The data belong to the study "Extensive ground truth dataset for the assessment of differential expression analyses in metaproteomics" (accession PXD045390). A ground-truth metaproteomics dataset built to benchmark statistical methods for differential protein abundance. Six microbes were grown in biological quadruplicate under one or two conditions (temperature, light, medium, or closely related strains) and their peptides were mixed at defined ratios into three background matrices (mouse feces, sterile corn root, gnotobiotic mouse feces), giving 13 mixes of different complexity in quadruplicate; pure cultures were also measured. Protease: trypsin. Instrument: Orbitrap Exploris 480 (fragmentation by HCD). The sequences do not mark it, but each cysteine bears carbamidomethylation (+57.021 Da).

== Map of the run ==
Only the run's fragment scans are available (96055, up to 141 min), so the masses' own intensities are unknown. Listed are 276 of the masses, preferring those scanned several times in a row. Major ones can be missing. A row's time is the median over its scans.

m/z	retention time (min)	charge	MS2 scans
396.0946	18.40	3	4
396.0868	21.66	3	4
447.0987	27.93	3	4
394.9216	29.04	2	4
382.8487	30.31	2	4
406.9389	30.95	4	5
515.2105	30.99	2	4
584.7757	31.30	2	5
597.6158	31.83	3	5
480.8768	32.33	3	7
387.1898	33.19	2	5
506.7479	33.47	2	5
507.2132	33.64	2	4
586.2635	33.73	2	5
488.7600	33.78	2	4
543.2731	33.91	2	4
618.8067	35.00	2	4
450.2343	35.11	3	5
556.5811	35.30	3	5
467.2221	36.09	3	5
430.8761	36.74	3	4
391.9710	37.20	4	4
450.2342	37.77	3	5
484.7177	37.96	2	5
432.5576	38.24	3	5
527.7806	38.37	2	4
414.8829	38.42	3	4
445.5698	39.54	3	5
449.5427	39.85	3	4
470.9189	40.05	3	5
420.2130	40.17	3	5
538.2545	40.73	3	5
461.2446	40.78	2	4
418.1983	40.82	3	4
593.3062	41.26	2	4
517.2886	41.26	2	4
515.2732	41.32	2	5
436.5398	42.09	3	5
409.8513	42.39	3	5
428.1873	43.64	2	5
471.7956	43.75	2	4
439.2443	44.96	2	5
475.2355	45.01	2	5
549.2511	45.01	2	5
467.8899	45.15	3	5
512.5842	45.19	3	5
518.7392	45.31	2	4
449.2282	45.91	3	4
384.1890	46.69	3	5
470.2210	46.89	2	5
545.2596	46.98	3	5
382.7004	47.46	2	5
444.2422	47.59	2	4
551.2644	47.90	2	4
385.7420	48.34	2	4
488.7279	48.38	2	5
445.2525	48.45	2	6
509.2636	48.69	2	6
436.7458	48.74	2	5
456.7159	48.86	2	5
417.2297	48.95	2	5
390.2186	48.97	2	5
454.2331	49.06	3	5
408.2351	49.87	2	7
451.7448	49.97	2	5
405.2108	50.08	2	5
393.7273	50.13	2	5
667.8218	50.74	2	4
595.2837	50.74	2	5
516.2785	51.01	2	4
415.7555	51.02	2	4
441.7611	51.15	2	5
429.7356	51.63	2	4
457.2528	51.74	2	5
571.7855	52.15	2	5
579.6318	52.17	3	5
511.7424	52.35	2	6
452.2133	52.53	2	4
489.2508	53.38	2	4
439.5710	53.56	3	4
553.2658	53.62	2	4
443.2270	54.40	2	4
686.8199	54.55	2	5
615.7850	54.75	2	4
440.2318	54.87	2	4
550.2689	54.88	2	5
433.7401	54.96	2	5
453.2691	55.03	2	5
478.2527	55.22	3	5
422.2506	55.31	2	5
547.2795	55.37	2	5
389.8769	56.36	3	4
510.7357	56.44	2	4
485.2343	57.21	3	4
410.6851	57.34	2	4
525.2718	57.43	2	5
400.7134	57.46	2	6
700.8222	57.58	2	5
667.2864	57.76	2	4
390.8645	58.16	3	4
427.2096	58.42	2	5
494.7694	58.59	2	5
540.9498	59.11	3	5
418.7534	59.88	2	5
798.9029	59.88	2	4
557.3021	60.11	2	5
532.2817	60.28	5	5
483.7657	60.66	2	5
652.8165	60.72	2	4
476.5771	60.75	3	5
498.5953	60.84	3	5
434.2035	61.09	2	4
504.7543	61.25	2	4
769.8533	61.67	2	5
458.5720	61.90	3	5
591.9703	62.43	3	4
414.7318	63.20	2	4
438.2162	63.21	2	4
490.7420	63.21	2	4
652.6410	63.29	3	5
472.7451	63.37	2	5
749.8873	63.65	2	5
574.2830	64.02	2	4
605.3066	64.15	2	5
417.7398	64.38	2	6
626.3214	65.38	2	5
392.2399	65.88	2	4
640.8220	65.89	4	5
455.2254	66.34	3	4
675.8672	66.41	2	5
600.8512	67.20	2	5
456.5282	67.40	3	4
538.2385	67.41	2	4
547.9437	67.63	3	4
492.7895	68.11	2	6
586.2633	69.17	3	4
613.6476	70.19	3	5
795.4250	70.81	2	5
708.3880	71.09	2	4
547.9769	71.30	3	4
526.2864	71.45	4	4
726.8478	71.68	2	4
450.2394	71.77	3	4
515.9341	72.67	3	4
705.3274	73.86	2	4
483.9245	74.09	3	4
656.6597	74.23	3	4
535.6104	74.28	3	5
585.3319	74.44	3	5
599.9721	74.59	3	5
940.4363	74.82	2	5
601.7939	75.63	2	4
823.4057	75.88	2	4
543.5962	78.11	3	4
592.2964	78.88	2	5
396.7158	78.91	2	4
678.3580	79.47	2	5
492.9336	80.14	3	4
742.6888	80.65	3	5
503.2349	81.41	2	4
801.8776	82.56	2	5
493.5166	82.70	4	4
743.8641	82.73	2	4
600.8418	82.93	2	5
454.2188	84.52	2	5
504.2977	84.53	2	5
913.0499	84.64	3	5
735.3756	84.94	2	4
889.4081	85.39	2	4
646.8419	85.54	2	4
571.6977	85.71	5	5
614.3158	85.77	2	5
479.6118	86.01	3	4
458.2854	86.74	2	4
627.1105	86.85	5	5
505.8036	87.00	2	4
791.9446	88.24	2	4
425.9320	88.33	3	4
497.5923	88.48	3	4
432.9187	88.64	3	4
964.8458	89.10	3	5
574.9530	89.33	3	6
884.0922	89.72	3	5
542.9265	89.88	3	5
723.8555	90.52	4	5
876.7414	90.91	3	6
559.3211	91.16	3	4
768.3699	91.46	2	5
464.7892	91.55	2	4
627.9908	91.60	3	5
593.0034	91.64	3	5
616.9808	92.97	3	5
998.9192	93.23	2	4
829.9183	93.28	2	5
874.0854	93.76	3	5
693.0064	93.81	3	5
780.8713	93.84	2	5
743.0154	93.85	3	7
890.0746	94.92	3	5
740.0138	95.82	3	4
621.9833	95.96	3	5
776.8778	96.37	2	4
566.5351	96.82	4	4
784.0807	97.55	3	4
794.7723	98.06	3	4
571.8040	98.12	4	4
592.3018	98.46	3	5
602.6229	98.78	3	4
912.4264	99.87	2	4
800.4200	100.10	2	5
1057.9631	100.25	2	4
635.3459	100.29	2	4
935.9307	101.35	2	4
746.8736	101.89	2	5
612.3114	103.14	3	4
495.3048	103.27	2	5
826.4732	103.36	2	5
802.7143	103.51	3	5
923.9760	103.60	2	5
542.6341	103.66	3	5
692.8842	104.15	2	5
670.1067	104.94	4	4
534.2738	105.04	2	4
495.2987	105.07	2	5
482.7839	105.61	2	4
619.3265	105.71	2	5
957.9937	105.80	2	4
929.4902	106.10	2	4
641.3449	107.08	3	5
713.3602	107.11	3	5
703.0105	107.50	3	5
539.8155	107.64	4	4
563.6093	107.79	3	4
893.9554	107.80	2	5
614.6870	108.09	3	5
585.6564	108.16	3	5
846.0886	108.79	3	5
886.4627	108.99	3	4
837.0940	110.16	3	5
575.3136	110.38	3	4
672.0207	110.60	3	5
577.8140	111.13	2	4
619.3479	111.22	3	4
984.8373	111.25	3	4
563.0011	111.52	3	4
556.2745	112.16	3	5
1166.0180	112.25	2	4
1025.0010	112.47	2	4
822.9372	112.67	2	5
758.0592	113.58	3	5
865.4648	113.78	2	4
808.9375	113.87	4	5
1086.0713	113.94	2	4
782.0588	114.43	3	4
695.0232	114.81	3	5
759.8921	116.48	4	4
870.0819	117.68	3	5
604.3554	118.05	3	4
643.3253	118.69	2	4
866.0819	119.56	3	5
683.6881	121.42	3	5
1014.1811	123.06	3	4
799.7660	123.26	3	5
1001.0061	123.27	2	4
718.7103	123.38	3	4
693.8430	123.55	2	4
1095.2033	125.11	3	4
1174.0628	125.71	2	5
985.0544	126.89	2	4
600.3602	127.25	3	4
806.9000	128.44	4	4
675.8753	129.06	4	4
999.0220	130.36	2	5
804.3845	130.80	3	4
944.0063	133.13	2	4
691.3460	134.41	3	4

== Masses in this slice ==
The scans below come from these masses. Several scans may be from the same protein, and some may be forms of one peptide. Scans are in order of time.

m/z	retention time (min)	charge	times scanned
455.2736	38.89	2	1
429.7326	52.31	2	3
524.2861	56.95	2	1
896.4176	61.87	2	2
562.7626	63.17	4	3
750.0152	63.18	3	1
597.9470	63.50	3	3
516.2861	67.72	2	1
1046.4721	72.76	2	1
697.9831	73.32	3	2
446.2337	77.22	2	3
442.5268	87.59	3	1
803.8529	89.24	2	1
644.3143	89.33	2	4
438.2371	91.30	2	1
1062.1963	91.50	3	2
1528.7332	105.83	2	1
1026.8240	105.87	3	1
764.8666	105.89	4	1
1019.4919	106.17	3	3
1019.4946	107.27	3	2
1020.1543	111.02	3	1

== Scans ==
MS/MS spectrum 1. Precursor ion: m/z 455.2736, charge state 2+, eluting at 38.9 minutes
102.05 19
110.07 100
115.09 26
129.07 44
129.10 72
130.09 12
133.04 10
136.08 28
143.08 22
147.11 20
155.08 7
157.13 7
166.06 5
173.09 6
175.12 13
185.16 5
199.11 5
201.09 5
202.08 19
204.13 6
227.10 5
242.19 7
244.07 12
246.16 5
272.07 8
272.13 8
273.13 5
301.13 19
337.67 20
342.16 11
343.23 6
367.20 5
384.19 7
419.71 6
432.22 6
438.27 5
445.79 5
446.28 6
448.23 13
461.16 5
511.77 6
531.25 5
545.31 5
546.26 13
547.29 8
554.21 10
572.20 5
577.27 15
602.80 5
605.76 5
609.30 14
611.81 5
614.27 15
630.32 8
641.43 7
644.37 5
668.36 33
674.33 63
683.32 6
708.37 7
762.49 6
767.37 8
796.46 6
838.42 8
Best hit: LKTISYGK (prob. 90%)
Protein: Peptidoglycan-associated lipoprotein (pal, Q1MC73, Rhizobium johnstonii)
Annotated peaks:
129.10	y1-H2O
130.09	y1-NH3
136.08	immonium Y
147.11	y1
204.13	y2
242.19	b2
343.23	b3
367.20	y3
668.36	y6
796.46	y7

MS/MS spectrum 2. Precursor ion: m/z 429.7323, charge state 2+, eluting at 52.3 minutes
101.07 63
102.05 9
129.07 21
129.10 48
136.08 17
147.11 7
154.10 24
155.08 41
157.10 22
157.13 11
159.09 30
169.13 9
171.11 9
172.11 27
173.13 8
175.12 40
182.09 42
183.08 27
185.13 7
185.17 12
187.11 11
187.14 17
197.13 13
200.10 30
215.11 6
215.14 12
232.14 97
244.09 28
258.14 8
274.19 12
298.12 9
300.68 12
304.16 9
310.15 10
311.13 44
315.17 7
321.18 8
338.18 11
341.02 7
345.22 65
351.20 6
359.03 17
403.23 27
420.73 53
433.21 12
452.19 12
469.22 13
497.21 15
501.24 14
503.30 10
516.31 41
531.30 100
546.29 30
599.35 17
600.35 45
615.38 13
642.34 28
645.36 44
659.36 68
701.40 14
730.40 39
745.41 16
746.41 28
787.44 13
Best hit: QAQWLGR (prob. 99%)
Protein: Peptidoglycan-associated lipoprotein (pal, Q1MC73, Rhizobium johnstonii)
Annotated peaks:
101.07	a1
159.09	immonium W
171.11	int. LG
172.11	a2
175.12	y1
182.09	b2-H2O
183.08	b2-NH3
200.10	b2
215.11	y2-NH3
232.14	y2
310.15	b3-H2O
311.13	b3-NH3
345.22	y3
420.73	prec-H2O^2
497.21	b4-NH3
531.30	y4
642.34	y5-NH3
659.36	y5
730.40	y6

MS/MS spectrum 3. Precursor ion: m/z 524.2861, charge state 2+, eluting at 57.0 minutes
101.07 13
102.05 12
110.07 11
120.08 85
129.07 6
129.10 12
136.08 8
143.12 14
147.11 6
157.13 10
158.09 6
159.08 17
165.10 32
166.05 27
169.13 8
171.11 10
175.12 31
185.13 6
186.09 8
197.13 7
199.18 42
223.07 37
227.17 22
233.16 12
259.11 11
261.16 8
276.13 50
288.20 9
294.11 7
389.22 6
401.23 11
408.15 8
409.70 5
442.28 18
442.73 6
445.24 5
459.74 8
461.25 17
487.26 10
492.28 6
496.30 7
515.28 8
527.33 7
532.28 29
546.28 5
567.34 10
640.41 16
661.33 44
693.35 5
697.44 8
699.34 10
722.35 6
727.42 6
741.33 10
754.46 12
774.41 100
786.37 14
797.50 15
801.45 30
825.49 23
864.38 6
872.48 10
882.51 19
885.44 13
Best hit: RAVTVLGGAGM[Oxidation] (prob. 99%)
Protein: Peptidoglycan-associated lipoprotein (pal, Q1MC73, Rhizobium johnstonii)
Annotated peaks:
102.05	y1-CH4SO
159.08	y2-CH4SO
166.05	y1
223.07	y2
294.11	y3
408.15	y5
492.28	prec-CH4SO^2
515.28	prec-H2O^2
527.33	b5
640.41	b6
697.44	b7
754.46	b8
797.50	a9
825.49	b9
882.51	b10
Probably mixed in: IIVAGGQESM[Oxidation]SMAPHAAHLR (4+), giving y1 175.12, b2 227.17, y2 288.20, y4 496.30, y5 567.34, y7 801.45, y8 872.48

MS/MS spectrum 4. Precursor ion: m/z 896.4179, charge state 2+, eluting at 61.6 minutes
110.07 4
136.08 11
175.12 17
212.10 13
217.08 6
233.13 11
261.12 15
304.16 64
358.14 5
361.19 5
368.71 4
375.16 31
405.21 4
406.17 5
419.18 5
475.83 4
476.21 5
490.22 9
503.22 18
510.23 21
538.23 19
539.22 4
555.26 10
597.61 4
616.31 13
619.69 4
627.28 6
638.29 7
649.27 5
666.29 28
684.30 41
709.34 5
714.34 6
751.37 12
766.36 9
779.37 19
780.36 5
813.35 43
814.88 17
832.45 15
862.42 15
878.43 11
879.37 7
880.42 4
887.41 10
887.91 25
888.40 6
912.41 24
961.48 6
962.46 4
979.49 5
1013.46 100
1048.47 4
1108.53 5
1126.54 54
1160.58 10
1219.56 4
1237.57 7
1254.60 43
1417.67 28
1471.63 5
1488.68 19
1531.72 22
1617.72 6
Best hit: YPNYQITVEGHADER (prob. 99%)
Protein: Peptidoglycan-associated lipoprotein (pal, Q1MC73, Rhizobium johnstonii)
Annotated peaks:
110.07	immonium H
136.08	immonium Y
175.12	y1
212.10	int. PN
233.13	a2
261.12	b2
304.16	y2
358.14	b3-NH3
375.16	b3
405.21	int. YQI
406.17	int. NYQ
419.18	y3
490.22	y4
503.22	int. PNYQ
510.23	a4
538.23	b4
555.26	y10-NH3^2
616.31	int. PNYQI
627.28	y5
638.29	a5
649.27	b5-NH3
666.29	b5
684.30	y6
709.34	y12^2
751.37	a6
766.36	y13^2
779.37	b6
813.35	y7
814.88	y14^2
880.42	b7
887.41	prec-H2O^2
887.91	prec-NH3^2
912.41	y8
961.48	b8-H2O
962.46	b8-NH3
979.49	b8
1013.46	y9
1108.53	b9
1126.54	y10
1237.57	y11-NH3
1254.60	y11
1417.67	y12
1471.63	b13-NH3
1488.68	b13
1531.72	y13
1617.72	b14

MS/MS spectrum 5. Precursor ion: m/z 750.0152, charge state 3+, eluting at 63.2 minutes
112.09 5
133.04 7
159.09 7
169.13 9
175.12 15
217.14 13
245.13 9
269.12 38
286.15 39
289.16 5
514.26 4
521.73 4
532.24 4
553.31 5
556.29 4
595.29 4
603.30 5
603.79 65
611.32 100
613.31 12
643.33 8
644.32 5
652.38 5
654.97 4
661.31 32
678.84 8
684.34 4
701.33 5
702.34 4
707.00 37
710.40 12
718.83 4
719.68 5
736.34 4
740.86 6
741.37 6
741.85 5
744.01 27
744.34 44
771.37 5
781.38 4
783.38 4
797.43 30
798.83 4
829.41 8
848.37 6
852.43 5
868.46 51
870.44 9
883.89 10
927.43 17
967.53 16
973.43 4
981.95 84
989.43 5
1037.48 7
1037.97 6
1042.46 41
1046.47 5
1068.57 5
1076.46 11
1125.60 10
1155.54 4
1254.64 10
Best hit: ERPVAVCDDISCWSQNRR (prob. 99%)
Protein: Peptidoglycan-associated lipoprotein (pal, Q1MC73, Rhizobium johnstonii)
Annotated peaks:
112.09	immonium R-NH3
133.04	immonium C(cam)
159.09	immonium W
175.12	y1
269.12	b2-NH3
286.15	b2
521.73	b9^2
553.31	b5
556.29	y4-NH3
603.79	y9^2
643.33	y5-NH3
652.38	b6
654.97	y16^3
661.31	y10^2
707.00	y17^3
744.01	prec-H2O^3
744.34	prec-NH3^3
798.83	y12^2
829.41	y6-NH3
848.37	y13^2
883.89	y14^2
927.43	b8
973.43	y16-NH3^2
981.95	y16^2
989.43	y7-NH3
1042.46	b9
1076.46	y8-NH3
1155.54	b10
Probably mixed in: IMEGTVASVPPQGGR (2+), giving b2 245.13, y3 289.16, b5 532.24, y6 611.32, b7 702.34, y8 797.43, y9 868.46, y10 967.53, y12 1125.60, y13 1254.64

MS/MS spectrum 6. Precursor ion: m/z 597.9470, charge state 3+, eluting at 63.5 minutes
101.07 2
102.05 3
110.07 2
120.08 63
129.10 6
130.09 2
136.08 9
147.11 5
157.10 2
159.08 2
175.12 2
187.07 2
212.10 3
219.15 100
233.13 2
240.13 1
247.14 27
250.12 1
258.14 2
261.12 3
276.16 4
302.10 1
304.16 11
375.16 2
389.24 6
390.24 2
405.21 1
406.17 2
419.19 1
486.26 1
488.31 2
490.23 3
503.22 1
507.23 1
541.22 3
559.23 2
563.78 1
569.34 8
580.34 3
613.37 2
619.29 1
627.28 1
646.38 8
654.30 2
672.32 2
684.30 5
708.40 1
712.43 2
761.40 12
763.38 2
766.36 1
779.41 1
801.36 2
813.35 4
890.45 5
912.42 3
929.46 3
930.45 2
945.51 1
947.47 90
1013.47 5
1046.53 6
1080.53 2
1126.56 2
The same neutral mass as scan 4, at another charge, but 2 min later. Recurring here: scan 4's y4, y5, y6, y7, y8, y9, y10 and y13^2.
Best hit: YPNYQITVEGHADER (prob. 90%)
Protein: Peptidoglycan-associated lipoprotein (pal, Q1MC73, Rhizobium johnstonii)
Annotated peaks:
101.07	immonium Q
102.05	immonium E
110.07	immonium H
136.08	immonium Y
175.12	y1
233.13	a2
261.12	b2
304.16	y2
375.16	b3
419.19	y3
490.23	y4
507.23	y9^2
563.78	y10^2
619.29	y11-NH3^2
627.28	y5
684.30	y6
766.36	y13^2
813.35	y7
912.42	y8
1013.47	y9
1126.56	y10
Probably mixed in: FVGEDGTVIEK (2+), giving y1 147.11, b2 247.14, y2 276.16, y3 389.24, y4 488.31, y6 646.38, y7 761.40, y8 890.45, y9 947.47, y10 1046.53

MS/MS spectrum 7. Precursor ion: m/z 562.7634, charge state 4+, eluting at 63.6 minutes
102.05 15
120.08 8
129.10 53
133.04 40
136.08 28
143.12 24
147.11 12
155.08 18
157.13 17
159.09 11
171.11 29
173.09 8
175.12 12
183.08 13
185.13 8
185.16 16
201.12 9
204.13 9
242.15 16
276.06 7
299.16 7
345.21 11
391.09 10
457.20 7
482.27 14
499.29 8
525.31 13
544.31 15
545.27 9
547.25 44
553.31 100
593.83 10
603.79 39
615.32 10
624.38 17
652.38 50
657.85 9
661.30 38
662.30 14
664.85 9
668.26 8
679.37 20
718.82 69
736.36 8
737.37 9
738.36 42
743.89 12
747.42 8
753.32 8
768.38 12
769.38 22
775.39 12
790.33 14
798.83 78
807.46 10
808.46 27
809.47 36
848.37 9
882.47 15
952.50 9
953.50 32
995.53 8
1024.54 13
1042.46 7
Same neutral mass as scan 5, at another charge and at about the same time. Recurring here: scan 5's b5, b6, b9, y1, y9^2, y10^2, y12^2 and y13^2.
Best hit: ERPVAVCDDISCWSQNRR (prob. 90%)
Protein: Peptidoglycan-associated lipoprotein (pal, Q1MC73, Rhizobium johnstonii)
Annotated peaks:
102.05	a1
133.04	immonium C(cam)
159.09	immonium W
175.12	y1
391.09	int. CDD
482.27	b4
525.31	a5
547.25	y8^2
553.31	b5
603.79	y9^2
624.38	a6
652.38	b6
661.30	y10^2
718.82	y11^2
790.33	y12-NH3^2
798.83	y12^2
848.37	y13^2
1042.46	b9

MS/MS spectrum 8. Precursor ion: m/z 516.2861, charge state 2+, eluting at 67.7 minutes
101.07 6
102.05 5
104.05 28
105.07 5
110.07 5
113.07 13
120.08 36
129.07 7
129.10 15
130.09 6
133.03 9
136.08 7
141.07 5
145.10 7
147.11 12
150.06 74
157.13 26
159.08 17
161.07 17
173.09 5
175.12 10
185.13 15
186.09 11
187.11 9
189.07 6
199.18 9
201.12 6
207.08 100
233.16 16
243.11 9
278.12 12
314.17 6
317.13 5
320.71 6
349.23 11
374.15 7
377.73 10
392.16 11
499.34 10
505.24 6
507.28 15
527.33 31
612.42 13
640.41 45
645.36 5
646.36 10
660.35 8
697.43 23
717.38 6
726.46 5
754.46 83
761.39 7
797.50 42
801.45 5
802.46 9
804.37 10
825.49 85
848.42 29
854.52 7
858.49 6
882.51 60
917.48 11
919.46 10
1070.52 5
Compared with scan 3, this peptide measures about 16.00 Da lighter. Recurring here: scan 3's b5, b6, b7, b8, b9 and b10. Moved by the same mass: scan 3's y1 to 150.06, y2 to 207.08, y3 to 278.12, y5 to 392.16.
Best hit: RAVTVLGGAGM (prob. 99%)
Protein: Peptidoglycan-associated lipoprotein (pal, Q1MC73, Rhizobium johnstonii)
Annotated peaks:
101.07	int. GA-CO
104.05	immonium M
129.07	int. GA
150.06	y1
186.09	int. GGA
189.07	y2-H2O
201.12	int. VT
207.08	y2
243.11	int. GGAG
278.12	y3
317.13	y4-H2O
320.71	b6^2
349.23	b7^2
377.73	b8^2
392.16	y5
505.24	y6
507.28	prec-H2O^2
527.33	b5
612.42	a6
640.41	b6
697.43	b7
726.46	a8
754.46	b8
797.50	a9
825.49	b9
854.52	a10
882.51	b10

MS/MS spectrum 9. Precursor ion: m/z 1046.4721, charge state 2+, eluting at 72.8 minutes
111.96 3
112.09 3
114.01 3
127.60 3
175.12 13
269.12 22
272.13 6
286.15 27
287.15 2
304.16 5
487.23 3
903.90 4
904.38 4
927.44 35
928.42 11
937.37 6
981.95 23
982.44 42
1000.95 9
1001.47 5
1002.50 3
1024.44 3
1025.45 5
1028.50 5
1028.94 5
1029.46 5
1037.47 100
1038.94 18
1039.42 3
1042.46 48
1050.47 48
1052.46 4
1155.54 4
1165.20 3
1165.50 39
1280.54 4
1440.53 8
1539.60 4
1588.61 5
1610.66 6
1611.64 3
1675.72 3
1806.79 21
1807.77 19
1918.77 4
Compared with scan 5, the neutral mass is about 156.09 Da lighter. The peaks in common include scan 5's b2, b8, b9, b10 and y1. Moved by the same mass, divided by the ion's charge: scan 5's y16^2 to 903.90 (y15^2 here).
Best hit: ERPVAVCDDISCWSQNR (prob. 99%)
Protein: Peptidoglycan-associated lipoprotein (pal, Q1MC73, Rhizobium johnstonii)
Annotated peaks:
112.09	immonium R-NH3
175.12	y1
269.12	b2-NH3
272.13	y2-NH3
286.15	b2
487.23	y4-NH3
903.90	y15^2
927.44	b8
981.95	y16^2
1024.44	b9-H2O
1025.45	b9-NH3
1037.47	prec-H2O^2
1042.46	b9
1050.47	y8
1155.54	b10
1165.50	y9
1280.54	y10
1610.66	y13
1675.72	b14
1806.79	y15

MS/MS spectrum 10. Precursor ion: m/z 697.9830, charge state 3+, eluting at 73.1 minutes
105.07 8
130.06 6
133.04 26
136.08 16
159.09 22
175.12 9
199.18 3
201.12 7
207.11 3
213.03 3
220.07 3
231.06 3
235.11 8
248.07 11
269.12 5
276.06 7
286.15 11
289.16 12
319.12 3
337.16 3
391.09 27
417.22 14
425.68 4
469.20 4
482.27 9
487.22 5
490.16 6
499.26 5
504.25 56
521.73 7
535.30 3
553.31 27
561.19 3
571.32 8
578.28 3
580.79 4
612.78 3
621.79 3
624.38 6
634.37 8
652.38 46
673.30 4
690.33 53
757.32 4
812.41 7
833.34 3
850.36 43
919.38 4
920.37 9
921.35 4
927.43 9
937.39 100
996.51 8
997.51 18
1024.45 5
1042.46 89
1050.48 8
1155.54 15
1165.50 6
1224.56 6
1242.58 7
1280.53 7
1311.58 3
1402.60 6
Same neutral mass as scan 9, in a different charge state and at about the same time. Recurring here: that scan's b2, b8, b9, b10, y1, y8, y9 and y10.
Best hit: ERPVAVCDDISCWSQNR (prob. 99%)
Protein: Peptidoglycan-associated lipoprotein (pal, Q1MC73, Rhizobium johnstonii)
Annotated peaks:
133.04	immonium C(cam)
159.09	immonium W
175.12	y1
201.12	int. IS
220.07	int. SC-CO
231.06	int. DD
248.07	int. SC
269.12	b2-NH3
276.06	int. CD
286.15	b2
289.16	y2
337.16	y5-NH3^2
391.09	int. CDD
417.22	y3
425.68	y6^2
469.20	y7^2
482.27	b4
487.22	y4-NH3
490.16	int. VCDD
504.25	y4
521.73	b9^2
535.30	b5-H2O
553.31	b5
578.28	b10^2
612.78	b11-H2O^2
621.79	b11^2
624.38	a6
634.37	b6-H2O
652.38	b6
673.30	y5-NH3
690.33	y5
812.41	b7
833.34	y6-NH3
850.36	y6
919.38	y7-H2O
920.37	y7-NH3
927.43	b8
937.39	y7
1024.45	b9-H2O
1042.46	b9
1050.48	y8
1155.54	b10
1165.50	y9
1224.56	b11-H2O
1242.58	b11
1280.53	y10
1402.60	b12

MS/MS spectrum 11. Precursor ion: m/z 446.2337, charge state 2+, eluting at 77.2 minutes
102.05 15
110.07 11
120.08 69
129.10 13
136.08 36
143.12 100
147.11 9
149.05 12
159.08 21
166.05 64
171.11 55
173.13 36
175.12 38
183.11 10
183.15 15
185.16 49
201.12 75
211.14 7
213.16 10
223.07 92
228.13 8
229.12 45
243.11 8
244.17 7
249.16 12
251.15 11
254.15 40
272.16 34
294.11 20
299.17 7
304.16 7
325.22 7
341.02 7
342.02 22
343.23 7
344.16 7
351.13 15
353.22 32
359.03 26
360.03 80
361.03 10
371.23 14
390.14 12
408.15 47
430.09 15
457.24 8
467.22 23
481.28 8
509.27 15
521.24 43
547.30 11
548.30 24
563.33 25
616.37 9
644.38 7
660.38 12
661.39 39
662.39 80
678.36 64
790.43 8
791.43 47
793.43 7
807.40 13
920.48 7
Against scan 3, this peptide measures about 156.10 Da lighter. Recurring here: scan 3's y1, y2, y3 and y5. Shifted by that mass: that scan's b5 to 371.23 (b4 here).
Best hit: AVTVLGGAGM[Oxidation] (prob. 99%)
Protein: Peptidoglycan-associated lipoprotein (pal, Q1MC73, Rhizobium johnstonii)
Annotated peaks:
102.05	y1-CH4SO
143.12	a2
159.08	y2-CH4SO
166.05	y1
171.11	b2
223.07	y2
228.13	int. LGG
243.11	int. GGAG
244.17	a3
254.15	b3-H2O
272.16	b3
294.11	y3
299.17	int. LGGA
343.23	a4
351.13	y4
353.22	b4-H2O
371.23	b4
408.15	y5
457.24	y6-CH4SO
521.24	y6

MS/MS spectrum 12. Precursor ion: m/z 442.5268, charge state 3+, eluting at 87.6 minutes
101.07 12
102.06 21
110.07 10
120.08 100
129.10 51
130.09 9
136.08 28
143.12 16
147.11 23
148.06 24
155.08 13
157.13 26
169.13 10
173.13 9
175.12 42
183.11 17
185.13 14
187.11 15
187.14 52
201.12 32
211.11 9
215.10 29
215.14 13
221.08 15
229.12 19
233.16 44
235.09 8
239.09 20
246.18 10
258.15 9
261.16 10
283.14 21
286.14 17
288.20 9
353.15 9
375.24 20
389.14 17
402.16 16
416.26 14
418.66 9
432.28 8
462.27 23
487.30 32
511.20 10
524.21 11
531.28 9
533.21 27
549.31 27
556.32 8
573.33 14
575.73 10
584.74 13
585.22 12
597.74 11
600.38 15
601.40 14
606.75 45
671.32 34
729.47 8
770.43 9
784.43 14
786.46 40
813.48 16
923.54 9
Best hit: IFFDTDSSSIR plus a calcium ion in place of two protons (+37.947 Da), site not determined (prob. 90%)
Protein: Peptidoglycan-associated lipoprotein (pal, Q1MC73, Rhizobium johnstonii)
Annotated peaks:
120.08	immonium F
175.12	y1
233.16	a2
261.16	b2
288.20	y2
375.24	y3
402.16	y7^2
462.27	y4
524.21	y9-H2O^2
531.28	y5-H2O
533.21	y9^2
549.31	y5
597.74	y10-H2O^2
606.75	y10^2

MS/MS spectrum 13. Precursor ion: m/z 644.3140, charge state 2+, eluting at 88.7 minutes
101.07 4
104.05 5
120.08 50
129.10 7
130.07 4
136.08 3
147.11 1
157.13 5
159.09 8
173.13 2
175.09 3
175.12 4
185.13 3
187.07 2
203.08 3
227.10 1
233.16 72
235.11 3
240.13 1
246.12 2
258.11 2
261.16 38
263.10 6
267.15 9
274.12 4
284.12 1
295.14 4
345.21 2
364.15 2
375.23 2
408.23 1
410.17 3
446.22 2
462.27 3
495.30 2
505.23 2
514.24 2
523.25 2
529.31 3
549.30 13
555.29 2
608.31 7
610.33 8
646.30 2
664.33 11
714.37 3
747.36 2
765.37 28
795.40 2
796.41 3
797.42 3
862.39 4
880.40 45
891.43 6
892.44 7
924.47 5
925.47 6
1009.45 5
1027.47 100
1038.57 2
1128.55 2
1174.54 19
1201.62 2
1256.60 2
Relative to scan 12, this peptide measures about 37.95 Da lighter. The peaks in common include scan 12's b2, y1, y3, y4 and y5. Moved by the same mass, divided by the ion's charge: that scan's y9^2 to 514.24.
Best hit: IFFDTDSSSIR (prob. 99%)
Protein: Peptidoglycan-associated lipoprotein (pal, Q1MC73, Rhizobium johnstonii)
Annotated peaks:
120.08	immonium F
175.12	y1
233.16	a2
235.11	int. FD-CO
261.16	b2
263.10	int. FD
267.15	int. FF-CO
295.14	int. FF
364.15	int. FDT
375.23	y3
408.23	b3
410.17	int. FFD
462.27	y4
505.23	y9-H2O^2
514.24	y9^2
523.25	b4
549.30	y5
664.33	y6
747.36	y7-H2O
765.37	y7
862.39	y8-H2O
880.40	y8
1009.45	y9-H2O
1027.47	y9
1174.54	y10
Probably mixed in: GRAPIDWQLPADPHGAQV (3+), giving b5 495.30, y6 608.31, b6 610.33, b7 796.41, y9 891.43, b8 924.47

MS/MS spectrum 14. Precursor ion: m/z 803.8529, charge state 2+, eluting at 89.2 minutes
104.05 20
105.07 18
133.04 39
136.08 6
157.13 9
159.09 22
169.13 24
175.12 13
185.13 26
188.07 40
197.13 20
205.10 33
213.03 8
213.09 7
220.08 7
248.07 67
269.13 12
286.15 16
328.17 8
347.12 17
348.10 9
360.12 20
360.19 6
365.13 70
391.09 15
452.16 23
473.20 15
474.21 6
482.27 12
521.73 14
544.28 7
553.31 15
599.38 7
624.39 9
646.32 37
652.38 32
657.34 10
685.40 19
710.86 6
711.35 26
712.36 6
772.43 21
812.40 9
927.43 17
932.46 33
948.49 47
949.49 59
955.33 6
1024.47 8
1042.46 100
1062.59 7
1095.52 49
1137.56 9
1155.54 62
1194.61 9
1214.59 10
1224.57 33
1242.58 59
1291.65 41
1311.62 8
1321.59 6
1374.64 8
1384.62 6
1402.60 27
Compared with scan 10, this peptide measures about 485.24 Da lighter. Recurring here: scan 10's b6, b7, b8, b9, b9^2, b10, b11 and b12. Shifted by that mass: that scan's y5 to 205.10 (y1 here), y6 to 365.13 (y2 here), y7 to 452.16 (y3 here).
Best hit: ERPVAVCDDISCW (prob. 99%)
Protein: Peptidoglycan-associated lipoprotein (pal, Q1MC73, Rhizobium johnstonii)
Annotated peaks:
133.04	immonium C(cam)
159.09	immonium W
169.13	int. PV-CO
197.13	int. PV
205.10	y1
220.08	int. SC-CO
248.07	int. SC
269.13	b2-NH3
286.15	b2
347.12	y2-H2O
365.13	y2
391.09	int. CDD
452.16	y3
482.27	b4
521.73	b9^2
553.31	b5
652.38	b6
812.40	b7
927.43	b8
955.33	y7
1042.46	b9
1155.54	b10
1224.57	b11-H2O
1242.58	b11
1402.60	b12

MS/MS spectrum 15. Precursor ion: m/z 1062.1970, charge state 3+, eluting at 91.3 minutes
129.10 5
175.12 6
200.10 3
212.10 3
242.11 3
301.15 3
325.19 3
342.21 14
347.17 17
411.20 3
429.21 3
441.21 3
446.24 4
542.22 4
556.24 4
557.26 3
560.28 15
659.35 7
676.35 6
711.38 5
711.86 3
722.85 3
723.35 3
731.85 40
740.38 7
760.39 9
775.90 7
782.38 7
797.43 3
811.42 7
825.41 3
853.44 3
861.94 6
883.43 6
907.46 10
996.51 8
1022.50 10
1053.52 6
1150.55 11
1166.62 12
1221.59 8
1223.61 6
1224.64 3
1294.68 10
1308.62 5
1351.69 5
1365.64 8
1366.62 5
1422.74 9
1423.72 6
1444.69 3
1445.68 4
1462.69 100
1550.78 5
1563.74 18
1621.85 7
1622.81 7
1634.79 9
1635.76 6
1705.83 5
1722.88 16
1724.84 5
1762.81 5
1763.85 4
Best hit: KNVPNSAGDLGLGAGAGAATPGSAQDFTVNVGDR (prob. 99%)
Protein: Peptidoglycan-associated lipoprotein (pal, Q1MC73, Rhizobium johnstonii)
Annotated peaks:
175.12	y1
200.10	int. AQ
212.10	int. PN
242.11	int. PGS
301.15	int. GAAT
325.19	b3-NH3
342.21	b3
347.17	y3
429.21	y4-NH3
441.21	int. PGSAQ
446.24	y4
542.22	int. PNSAGD
556.24	int. PGSAQD
560.28	y5
659.35	y6
676.35	b15^2
711.38	b7
711.86	b16^2
722.85	y14-H2O^2
731.85	y14^2
740.38	b17^2
760.39	y7
775.90	b18^2
782.38	y15^2
811.42	b19^2
861.94	b20^2
883.43	b9
907.46	y8
996.51	b10
1022.50	y9
1053.52	b11
1150.55	y10
1166.62	b12
1221.59	y11
1294.68	b14
1308.62	y12
1351.69	b15
1365.64	y13
1422.74	b16
1444.69	y14-H2O
1445.68	y14-NH3
1462.69	y14
1550.78	b18
1563.74	y15
1621.85	b19
1634.79	y16
1705.83	y17
1722.88	b20

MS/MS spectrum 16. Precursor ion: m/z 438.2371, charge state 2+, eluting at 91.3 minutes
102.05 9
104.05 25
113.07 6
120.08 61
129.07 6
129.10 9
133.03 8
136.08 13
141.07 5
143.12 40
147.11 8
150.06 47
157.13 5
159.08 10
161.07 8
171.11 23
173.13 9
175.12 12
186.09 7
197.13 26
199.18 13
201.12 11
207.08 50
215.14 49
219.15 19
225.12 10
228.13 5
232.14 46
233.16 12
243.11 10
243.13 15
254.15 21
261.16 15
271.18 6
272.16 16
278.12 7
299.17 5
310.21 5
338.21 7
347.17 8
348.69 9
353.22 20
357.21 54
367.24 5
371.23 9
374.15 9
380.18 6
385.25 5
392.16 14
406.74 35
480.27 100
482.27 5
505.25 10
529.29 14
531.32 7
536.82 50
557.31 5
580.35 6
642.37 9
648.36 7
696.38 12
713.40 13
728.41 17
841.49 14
Relative to scan 11, this peptide measures about 15.99 Da lighter. Recurring here: scan 11's b2, b3 and b4. Moved by the same mass: that scan's y1 to 150.06, y2 to 207.08, y3 to 278.12, y5 to 392.16, y6 to 505.25.
Best hit: AVTVLGGAGM (prob. 99%)
Protein: Peptidoglycan-associated lipoprotein (pal, Q1MC73, Rhizobium johnstonii)
Annotated peaks:
104.05	immonium M
143.12	a2
150.06	y1
171.11	b2
186.09	int. GGA
207.08	y2
228.13	int. LGG
243.11	int. GGAG
254.15	b3-H2O
272.16	b3
278.12	y3
299.17	int. LGGA
353.22	b4-H2O
371.23	b4
392.16	y5
505.25	y6
580.35	b7-H2O

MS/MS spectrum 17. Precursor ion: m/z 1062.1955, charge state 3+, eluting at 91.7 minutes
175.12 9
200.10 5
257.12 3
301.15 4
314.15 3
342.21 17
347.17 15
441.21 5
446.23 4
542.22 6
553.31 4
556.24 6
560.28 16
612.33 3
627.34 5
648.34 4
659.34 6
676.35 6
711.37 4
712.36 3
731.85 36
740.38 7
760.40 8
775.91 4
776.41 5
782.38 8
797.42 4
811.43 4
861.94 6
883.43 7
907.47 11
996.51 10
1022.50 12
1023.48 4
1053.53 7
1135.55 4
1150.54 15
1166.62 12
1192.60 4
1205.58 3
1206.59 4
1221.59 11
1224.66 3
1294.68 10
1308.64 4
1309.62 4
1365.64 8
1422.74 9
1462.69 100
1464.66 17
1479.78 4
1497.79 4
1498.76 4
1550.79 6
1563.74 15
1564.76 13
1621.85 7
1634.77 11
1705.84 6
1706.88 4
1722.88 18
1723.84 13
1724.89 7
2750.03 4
Same precursor as scan 15 and at about the same time. Shared peaks include scan 15's y12, y13, y14, y14^2, y15, y15^2, y16 and y17.
Best hit: KNVPNSAGDLGLGAGAGAATPGSAQDFTVNVGDR (prob. 99%)
Protein: Peptidoglycan-associated lipoprotein (pal, Q1MC73, Rhizobium johnstonii)
Annotated peaks:
175.12	y1
200.10	int. AQ
257.12	int. GAGA
301.15	int. GAAT
342.21	b3
347.17	y3
446.23	y4
542.22	int. PNSAGD
553.31	b5
556.24	int. PGSAQD
560.28	y5
612.33	b13^2
659.34	y6
676.35	b15^2
711.37	b7
731.85	y14^2
740.38	b17^2
760.40	y7
775.91	b18^2
776.41	b18^2 iso1
782.38	y15^2
811.43	b19^2
861.94	b20^2
883.43	b9
907.47	y8
996.51	b10
1022.50	y9
1053.53	b11
1150.54	y10
1166.62	b12
1206.59	b13-NH3
1221.59	y11
1294.68	b14
1308.64	y12
1365.64	y13
1422.74	b16
1462.69	y14
1479.78	b17
1550.79	b18
1563.74	y15
1621.85	b19
1634.77	y16
1705.84	y17
1722.88	b20

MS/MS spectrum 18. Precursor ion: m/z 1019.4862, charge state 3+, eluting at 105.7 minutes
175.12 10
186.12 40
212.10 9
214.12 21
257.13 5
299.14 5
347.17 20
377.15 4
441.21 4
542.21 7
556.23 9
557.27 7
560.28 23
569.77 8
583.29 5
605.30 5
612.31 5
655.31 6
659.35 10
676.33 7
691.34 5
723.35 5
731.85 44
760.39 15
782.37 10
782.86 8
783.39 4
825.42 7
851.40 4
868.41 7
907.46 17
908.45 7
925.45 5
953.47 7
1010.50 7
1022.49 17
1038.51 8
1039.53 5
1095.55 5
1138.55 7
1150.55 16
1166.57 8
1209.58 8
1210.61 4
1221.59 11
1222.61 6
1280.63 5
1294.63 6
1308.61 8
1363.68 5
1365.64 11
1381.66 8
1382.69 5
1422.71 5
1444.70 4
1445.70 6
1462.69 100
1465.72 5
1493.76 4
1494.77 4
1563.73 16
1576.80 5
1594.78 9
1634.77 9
Relative to scan 17, this peptide measures about 128.13 Da lighter. The peaks in common include scan 17's y10, y11, y13, y14, y14^2, y15, y15^2 and y16. Moved by the same mass: that scan's b12 to 1038.51 (b11 here), b14 to 1166.57 (b13 here), b16 to 1294.63 (b15 here), b20 to 1594.78 (b19 here).
Best hit: NVPNSAGDLGLGAGAGAATPGSAQDFTVNVGDR (prob. 90%)
Protein: Peptidoglycan-associated lipoprotein (pal, Q1MC73, Rhizobium johnstonii)
Annotated peaks:
175.12	y1
186.12	a2
212.10	int. PN
214.12	b2
257.13	int. GAGA
299.14	int. PNS
347.17	y3
441.21	int. PGSAQ
556.23	int. PGSAQD
560.28	y5
583.29	b6
659.35	y6
731.85	y14^2
760.39	y7
782.37	y15^2
851.40	b9-NH3
868.41	b9
907.46	y8
925.45	b10
1022.49	y9
1038.51	b11
1095.55	b12
1150.55	y10
1166.57	b13
1221.59	y11
1294.63	b15
1308.61	y12
1365.64	y13
1422.71	b17
1444.70	y14-H2O
1445.70	y14-H2O iso1
1462.69	y14
1563.73	y15
1594.78	b19
1634.77	y16

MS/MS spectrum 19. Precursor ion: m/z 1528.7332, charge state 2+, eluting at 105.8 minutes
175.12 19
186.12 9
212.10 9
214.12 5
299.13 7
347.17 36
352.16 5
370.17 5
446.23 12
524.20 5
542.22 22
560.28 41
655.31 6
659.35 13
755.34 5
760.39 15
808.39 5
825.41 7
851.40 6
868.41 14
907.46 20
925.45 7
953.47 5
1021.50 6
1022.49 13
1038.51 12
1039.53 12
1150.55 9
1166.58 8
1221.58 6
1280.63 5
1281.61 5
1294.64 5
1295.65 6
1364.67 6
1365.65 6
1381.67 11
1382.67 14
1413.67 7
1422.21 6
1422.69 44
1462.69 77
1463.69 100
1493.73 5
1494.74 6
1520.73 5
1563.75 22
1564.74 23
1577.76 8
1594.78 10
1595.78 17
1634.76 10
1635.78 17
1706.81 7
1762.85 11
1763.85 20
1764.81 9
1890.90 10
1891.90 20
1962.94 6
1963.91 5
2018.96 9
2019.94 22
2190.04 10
The same neutral mass as scan 18, at another charge and at about the same time. Shared peaks include that scan's y8, y9, y10, y11, y13, y14, y15 and y16.
Best hit: NVPNSAGDLGLGAGAGAATPGSAQDFTVNVGDR (prob. 99%)
Protein: Peptidoglycan-associated lipoprotein (pal, Q1MC73, Rhizobium johnstonii)
Annotated peaks:
175.12	y1
186.12	a2
212.10	int. PN
214.12	b2
299.13	int. PNS
347.17	y3
370.17	int. PNSA
446.23	y4
542.22	int. PNSAGD
560.28	y5
659.35	y6
755.34	b8
760.39	y7
851.40	b9-NH3
868.41	b9
907.46	y8
925.45	b10
1021.50	b11-NH3
1022.49	y9
1038.51	b11
1150.55	y10
1166.58	b13
1221.58	y11
1294.64	b15
1295.65	b15 iso1
1364.67	y30-H2O^2
1365.65	y13
1413.67	y31-NH3^2
1422.21	y31^2
1422.69	b17
1462.69	y14
1463.69	y14 iso1
1493.73	b18
1494.74	b18 iso1
1563.75	y15
1564.74	y15 iso1
1577.76	b19-NH3
1594.78	b19
1595.78	b19 iso1
1634.76	y16
1762.85	y18
1763.85	y18 iso1
1890.90	y20
1891.90	y20 iso1
2018.96	y22

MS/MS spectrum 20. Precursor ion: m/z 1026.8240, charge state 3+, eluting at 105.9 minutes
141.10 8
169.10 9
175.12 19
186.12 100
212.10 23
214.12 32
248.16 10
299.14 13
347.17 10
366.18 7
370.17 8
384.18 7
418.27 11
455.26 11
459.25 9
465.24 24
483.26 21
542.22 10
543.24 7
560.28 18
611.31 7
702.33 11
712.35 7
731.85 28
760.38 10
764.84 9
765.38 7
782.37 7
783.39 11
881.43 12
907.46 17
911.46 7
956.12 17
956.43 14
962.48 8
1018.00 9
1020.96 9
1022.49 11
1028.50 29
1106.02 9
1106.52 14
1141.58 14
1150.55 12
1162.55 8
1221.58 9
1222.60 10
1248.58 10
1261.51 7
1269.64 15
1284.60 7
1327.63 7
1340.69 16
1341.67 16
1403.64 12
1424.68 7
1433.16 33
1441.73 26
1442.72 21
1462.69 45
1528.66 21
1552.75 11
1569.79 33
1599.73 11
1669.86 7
Best hit: unassigned

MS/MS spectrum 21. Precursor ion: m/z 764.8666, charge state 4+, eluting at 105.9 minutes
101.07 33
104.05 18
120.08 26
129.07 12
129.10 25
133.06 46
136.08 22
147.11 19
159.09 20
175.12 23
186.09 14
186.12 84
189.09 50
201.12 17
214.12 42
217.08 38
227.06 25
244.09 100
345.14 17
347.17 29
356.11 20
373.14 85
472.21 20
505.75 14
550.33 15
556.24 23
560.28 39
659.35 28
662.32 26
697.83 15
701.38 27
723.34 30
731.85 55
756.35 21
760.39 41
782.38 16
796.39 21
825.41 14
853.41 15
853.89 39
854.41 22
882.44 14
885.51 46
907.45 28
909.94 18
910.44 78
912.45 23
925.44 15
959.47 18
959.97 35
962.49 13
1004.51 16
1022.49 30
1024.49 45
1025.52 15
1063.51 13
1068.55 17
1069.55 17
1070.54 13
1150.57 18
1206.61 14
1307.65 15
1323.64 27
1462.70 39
Same neutral mass as scan 18, at another charge and at about the same time. Shared peaks include that scan's y6, y7, y8, y9, y10, y14, y14^2 and y15^2.
Best hit: NVPNSAGDLGLGAGAGAATPGSAQDFTVNVGDR (prob. 90%)
Protein: Peptidoglycan-associated lipoprotein (pal, Q1MC73, Rhizobium johnstonii)
Annotated peaks:
101.07	immonium Q
120.08	immonium F
175.12	y1
186.09	int. GAG
186.12	a2
214.12	b2
244.09	int. AGD
347.17	y3
560.28	y5
659.35	y6
723.34	y14-NH3^2
731.85	y14^2
760.39	y7
782.38	y15^2
853.41	y17^2
907.45	y8
925.44	b10
1022.49	y9
1150.57	y10
1307.65	y29-H2O^2
1462.70	y14

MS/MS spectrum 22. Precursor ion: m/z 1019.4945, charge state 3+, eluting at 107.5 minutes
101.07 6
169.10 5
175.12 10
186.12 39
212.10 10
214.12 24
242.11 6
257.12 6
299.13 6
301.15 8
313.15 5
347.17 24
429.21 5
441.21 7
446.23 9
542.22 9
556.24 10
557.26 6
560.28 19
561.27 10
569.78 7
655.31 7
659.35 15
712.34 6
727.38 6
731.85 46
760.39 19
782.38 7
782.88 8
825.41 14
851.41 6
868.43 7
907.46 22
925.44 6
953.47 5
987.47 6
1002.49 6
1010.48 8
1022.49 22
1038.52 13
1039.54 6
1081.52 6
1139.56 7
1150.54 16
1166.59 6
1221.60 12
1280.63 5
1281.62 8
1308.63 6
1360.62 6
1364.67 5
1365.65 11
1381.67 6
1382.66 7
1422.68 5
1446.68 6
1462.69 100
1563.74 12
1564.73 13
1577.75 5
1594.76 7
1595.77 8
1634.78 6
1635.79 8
The same neutral mass as scan 19, at another charge, but 2 min later. The peaks in common include that scan's y8, y9, y10, y11, y13, y14, y15 and y16.
Best hit: NVPNSAGDLGLGAGAGAATPGSAQDFTVNVGDR (prob. 99%)
Protein: Peptidoglycan-associated lipoprotein (pal, Q1MC73, Rhizobium johnstonii)
Annotated peaks:
101.07	immonium Q
175.12	y1
186.12	a2
212.10	int. PN
214.12	b2
242.11	int. PGS
257.12	int. GAGA
299.13	int. PNS
301.15	int. GAAT
313.15	int. PGSA
347.17	y3
429.21	y4-NH3
441.21	int. PGSAQ
446.23	y4
542.22	int. PNSAGD
556.24	int. PGSAQD
560.28	y5
659.35	y6
731.85	y14^2
760.39	y7
782.38	y15^2
782.88	y15^2 iso1
851.41	b9-NH3
868.43	b9
907.46	y8
925.44	b10
1022.49	y9
1038.52	b11
1150.54	y10
1166.59	b13
1221.60	y11
1308.63	y12
1364.67	y30-H2O^2
1365.65	y13
1422.68	b17
1462.69	y14
1563.74	y15
1577.75	b19-NH3
1594.76	b19
1595.77	b19 iso1
1634.78	y16
1635.79	y16 iso1

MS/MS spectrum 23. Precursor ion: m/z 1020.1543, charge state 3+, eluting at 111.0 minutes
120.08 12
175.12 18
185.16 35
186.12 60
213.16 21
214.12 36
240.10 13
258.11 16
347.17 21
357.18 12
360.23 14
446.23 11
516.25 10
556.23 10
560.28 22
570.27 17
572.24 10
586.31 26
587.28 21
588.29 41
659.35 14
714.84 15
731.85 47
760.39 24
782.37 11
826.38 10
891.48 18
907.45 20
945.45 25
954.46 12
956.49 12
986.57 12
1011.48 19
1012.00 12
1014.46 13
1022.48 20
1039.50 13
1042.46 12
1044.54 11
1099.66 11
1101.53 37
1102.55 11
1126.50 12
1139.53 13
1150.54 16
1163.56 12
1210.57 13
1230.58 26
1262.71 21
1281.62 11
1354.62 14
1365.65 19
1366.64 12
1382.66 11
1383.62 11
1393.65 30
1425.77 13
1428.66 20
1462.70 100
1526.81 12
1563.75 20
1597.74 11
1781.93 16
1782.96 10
Best hit: KNTPNSAGDLGLGAGAATPGSAQDFTVNVGDR (prob. 90%)
Protein: a variant or close relative of Peptidoglycan-associated lipoprotein (pal, Q1MC73, Rhizobium johnstonii)
Annotated peaks:
120.08	immonium F
175.12	y1
347.17	y3
357.18	b7^2
446.23	y4
556.23	int. PGSAQD
560.28	y5
659.35	y6
731.85	y14^2
760.39	y7
782.37	y15^2
907.45	y8
1022.48	y9
1150.54	y10
1365.65	y13
1462.70	y14
1563.75	y15
Probably mixed in: ITLDGFYEGVEETPDNIK (2+), giving y8 945.45, y10 1101.53, y11 1230.58, y12 1393.65, y14 1597.74

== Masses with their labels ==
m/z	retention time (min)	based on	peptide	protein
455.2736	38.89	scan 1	LKTISYGK	pal
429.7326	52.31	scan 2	QAQWLGR	pal
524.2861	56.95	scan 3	RAVTVLGGAGM[Oxidation]	pal
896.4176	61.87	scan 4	YPNYQITVEGHADER	pal
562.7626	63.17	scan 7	ERPVAVCDDISCWSQNRR	pal
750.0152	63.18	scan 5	ERPVAVCDDISCWSQNRR	pal
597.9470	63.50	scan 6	YPNYQITVEGHADER	pal
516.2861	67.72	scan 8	RAVTVLGGAGM	pal
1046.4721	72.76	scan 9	ERPVAVCDDISCWSQNR	pal
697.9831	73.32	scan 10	ERPVAVCDDISCWSQNR	pal
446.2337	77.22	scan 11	AVTVLGGAGM[Oxidation]	pal
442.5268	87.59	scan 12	IFFDTDSSSIR with a calcium ion in place of two protons (+37.947 Da); the site is not settled	pal
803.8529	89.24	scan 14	ERPVAVCDDISCW	pal
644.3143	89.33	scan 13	IFFDTDSSSIR	pal
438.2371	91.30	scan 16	AVTVLGGAGM	pal
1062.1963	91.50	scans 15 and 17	KNVPNSAGDLGLGAGAGAATPGSAQDFTVNVGDR	pal
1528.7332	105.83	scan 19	NVPNSAGDLGLGAGAGAATPGSAQDFTVNVGDR	pal
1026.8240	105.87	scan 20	not assigned	-
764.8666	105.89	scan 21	NVPNSAGDLGLGAGAGAATPGSAQDFTVNVGDR	pal
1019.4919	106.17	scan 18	NVPNSAGDLGLGAGAGAATPGSAQDFTVNVGDR	pal
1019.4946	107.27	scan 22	NVPNSAGDLGLGAGAGAATPGSAQDFTVNVGDR	pal
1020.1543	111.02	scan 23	KNTPNSAGDLGLGAGAATPGSAQDFTVNVGDR	a variant or close relative of pal

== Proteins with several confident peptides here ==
- Scans 1, 2, 3, 4, 5, 6, 7, 8, 9, 10, 11, 12, 13, 14, 15, 16, 17, 18, 19, 21, 22 and 23: 12 peptides of Peptidoglycan-associated lipoprotein (pal, Q1MC73, Rhizobium johnstonii) or of its close relatives.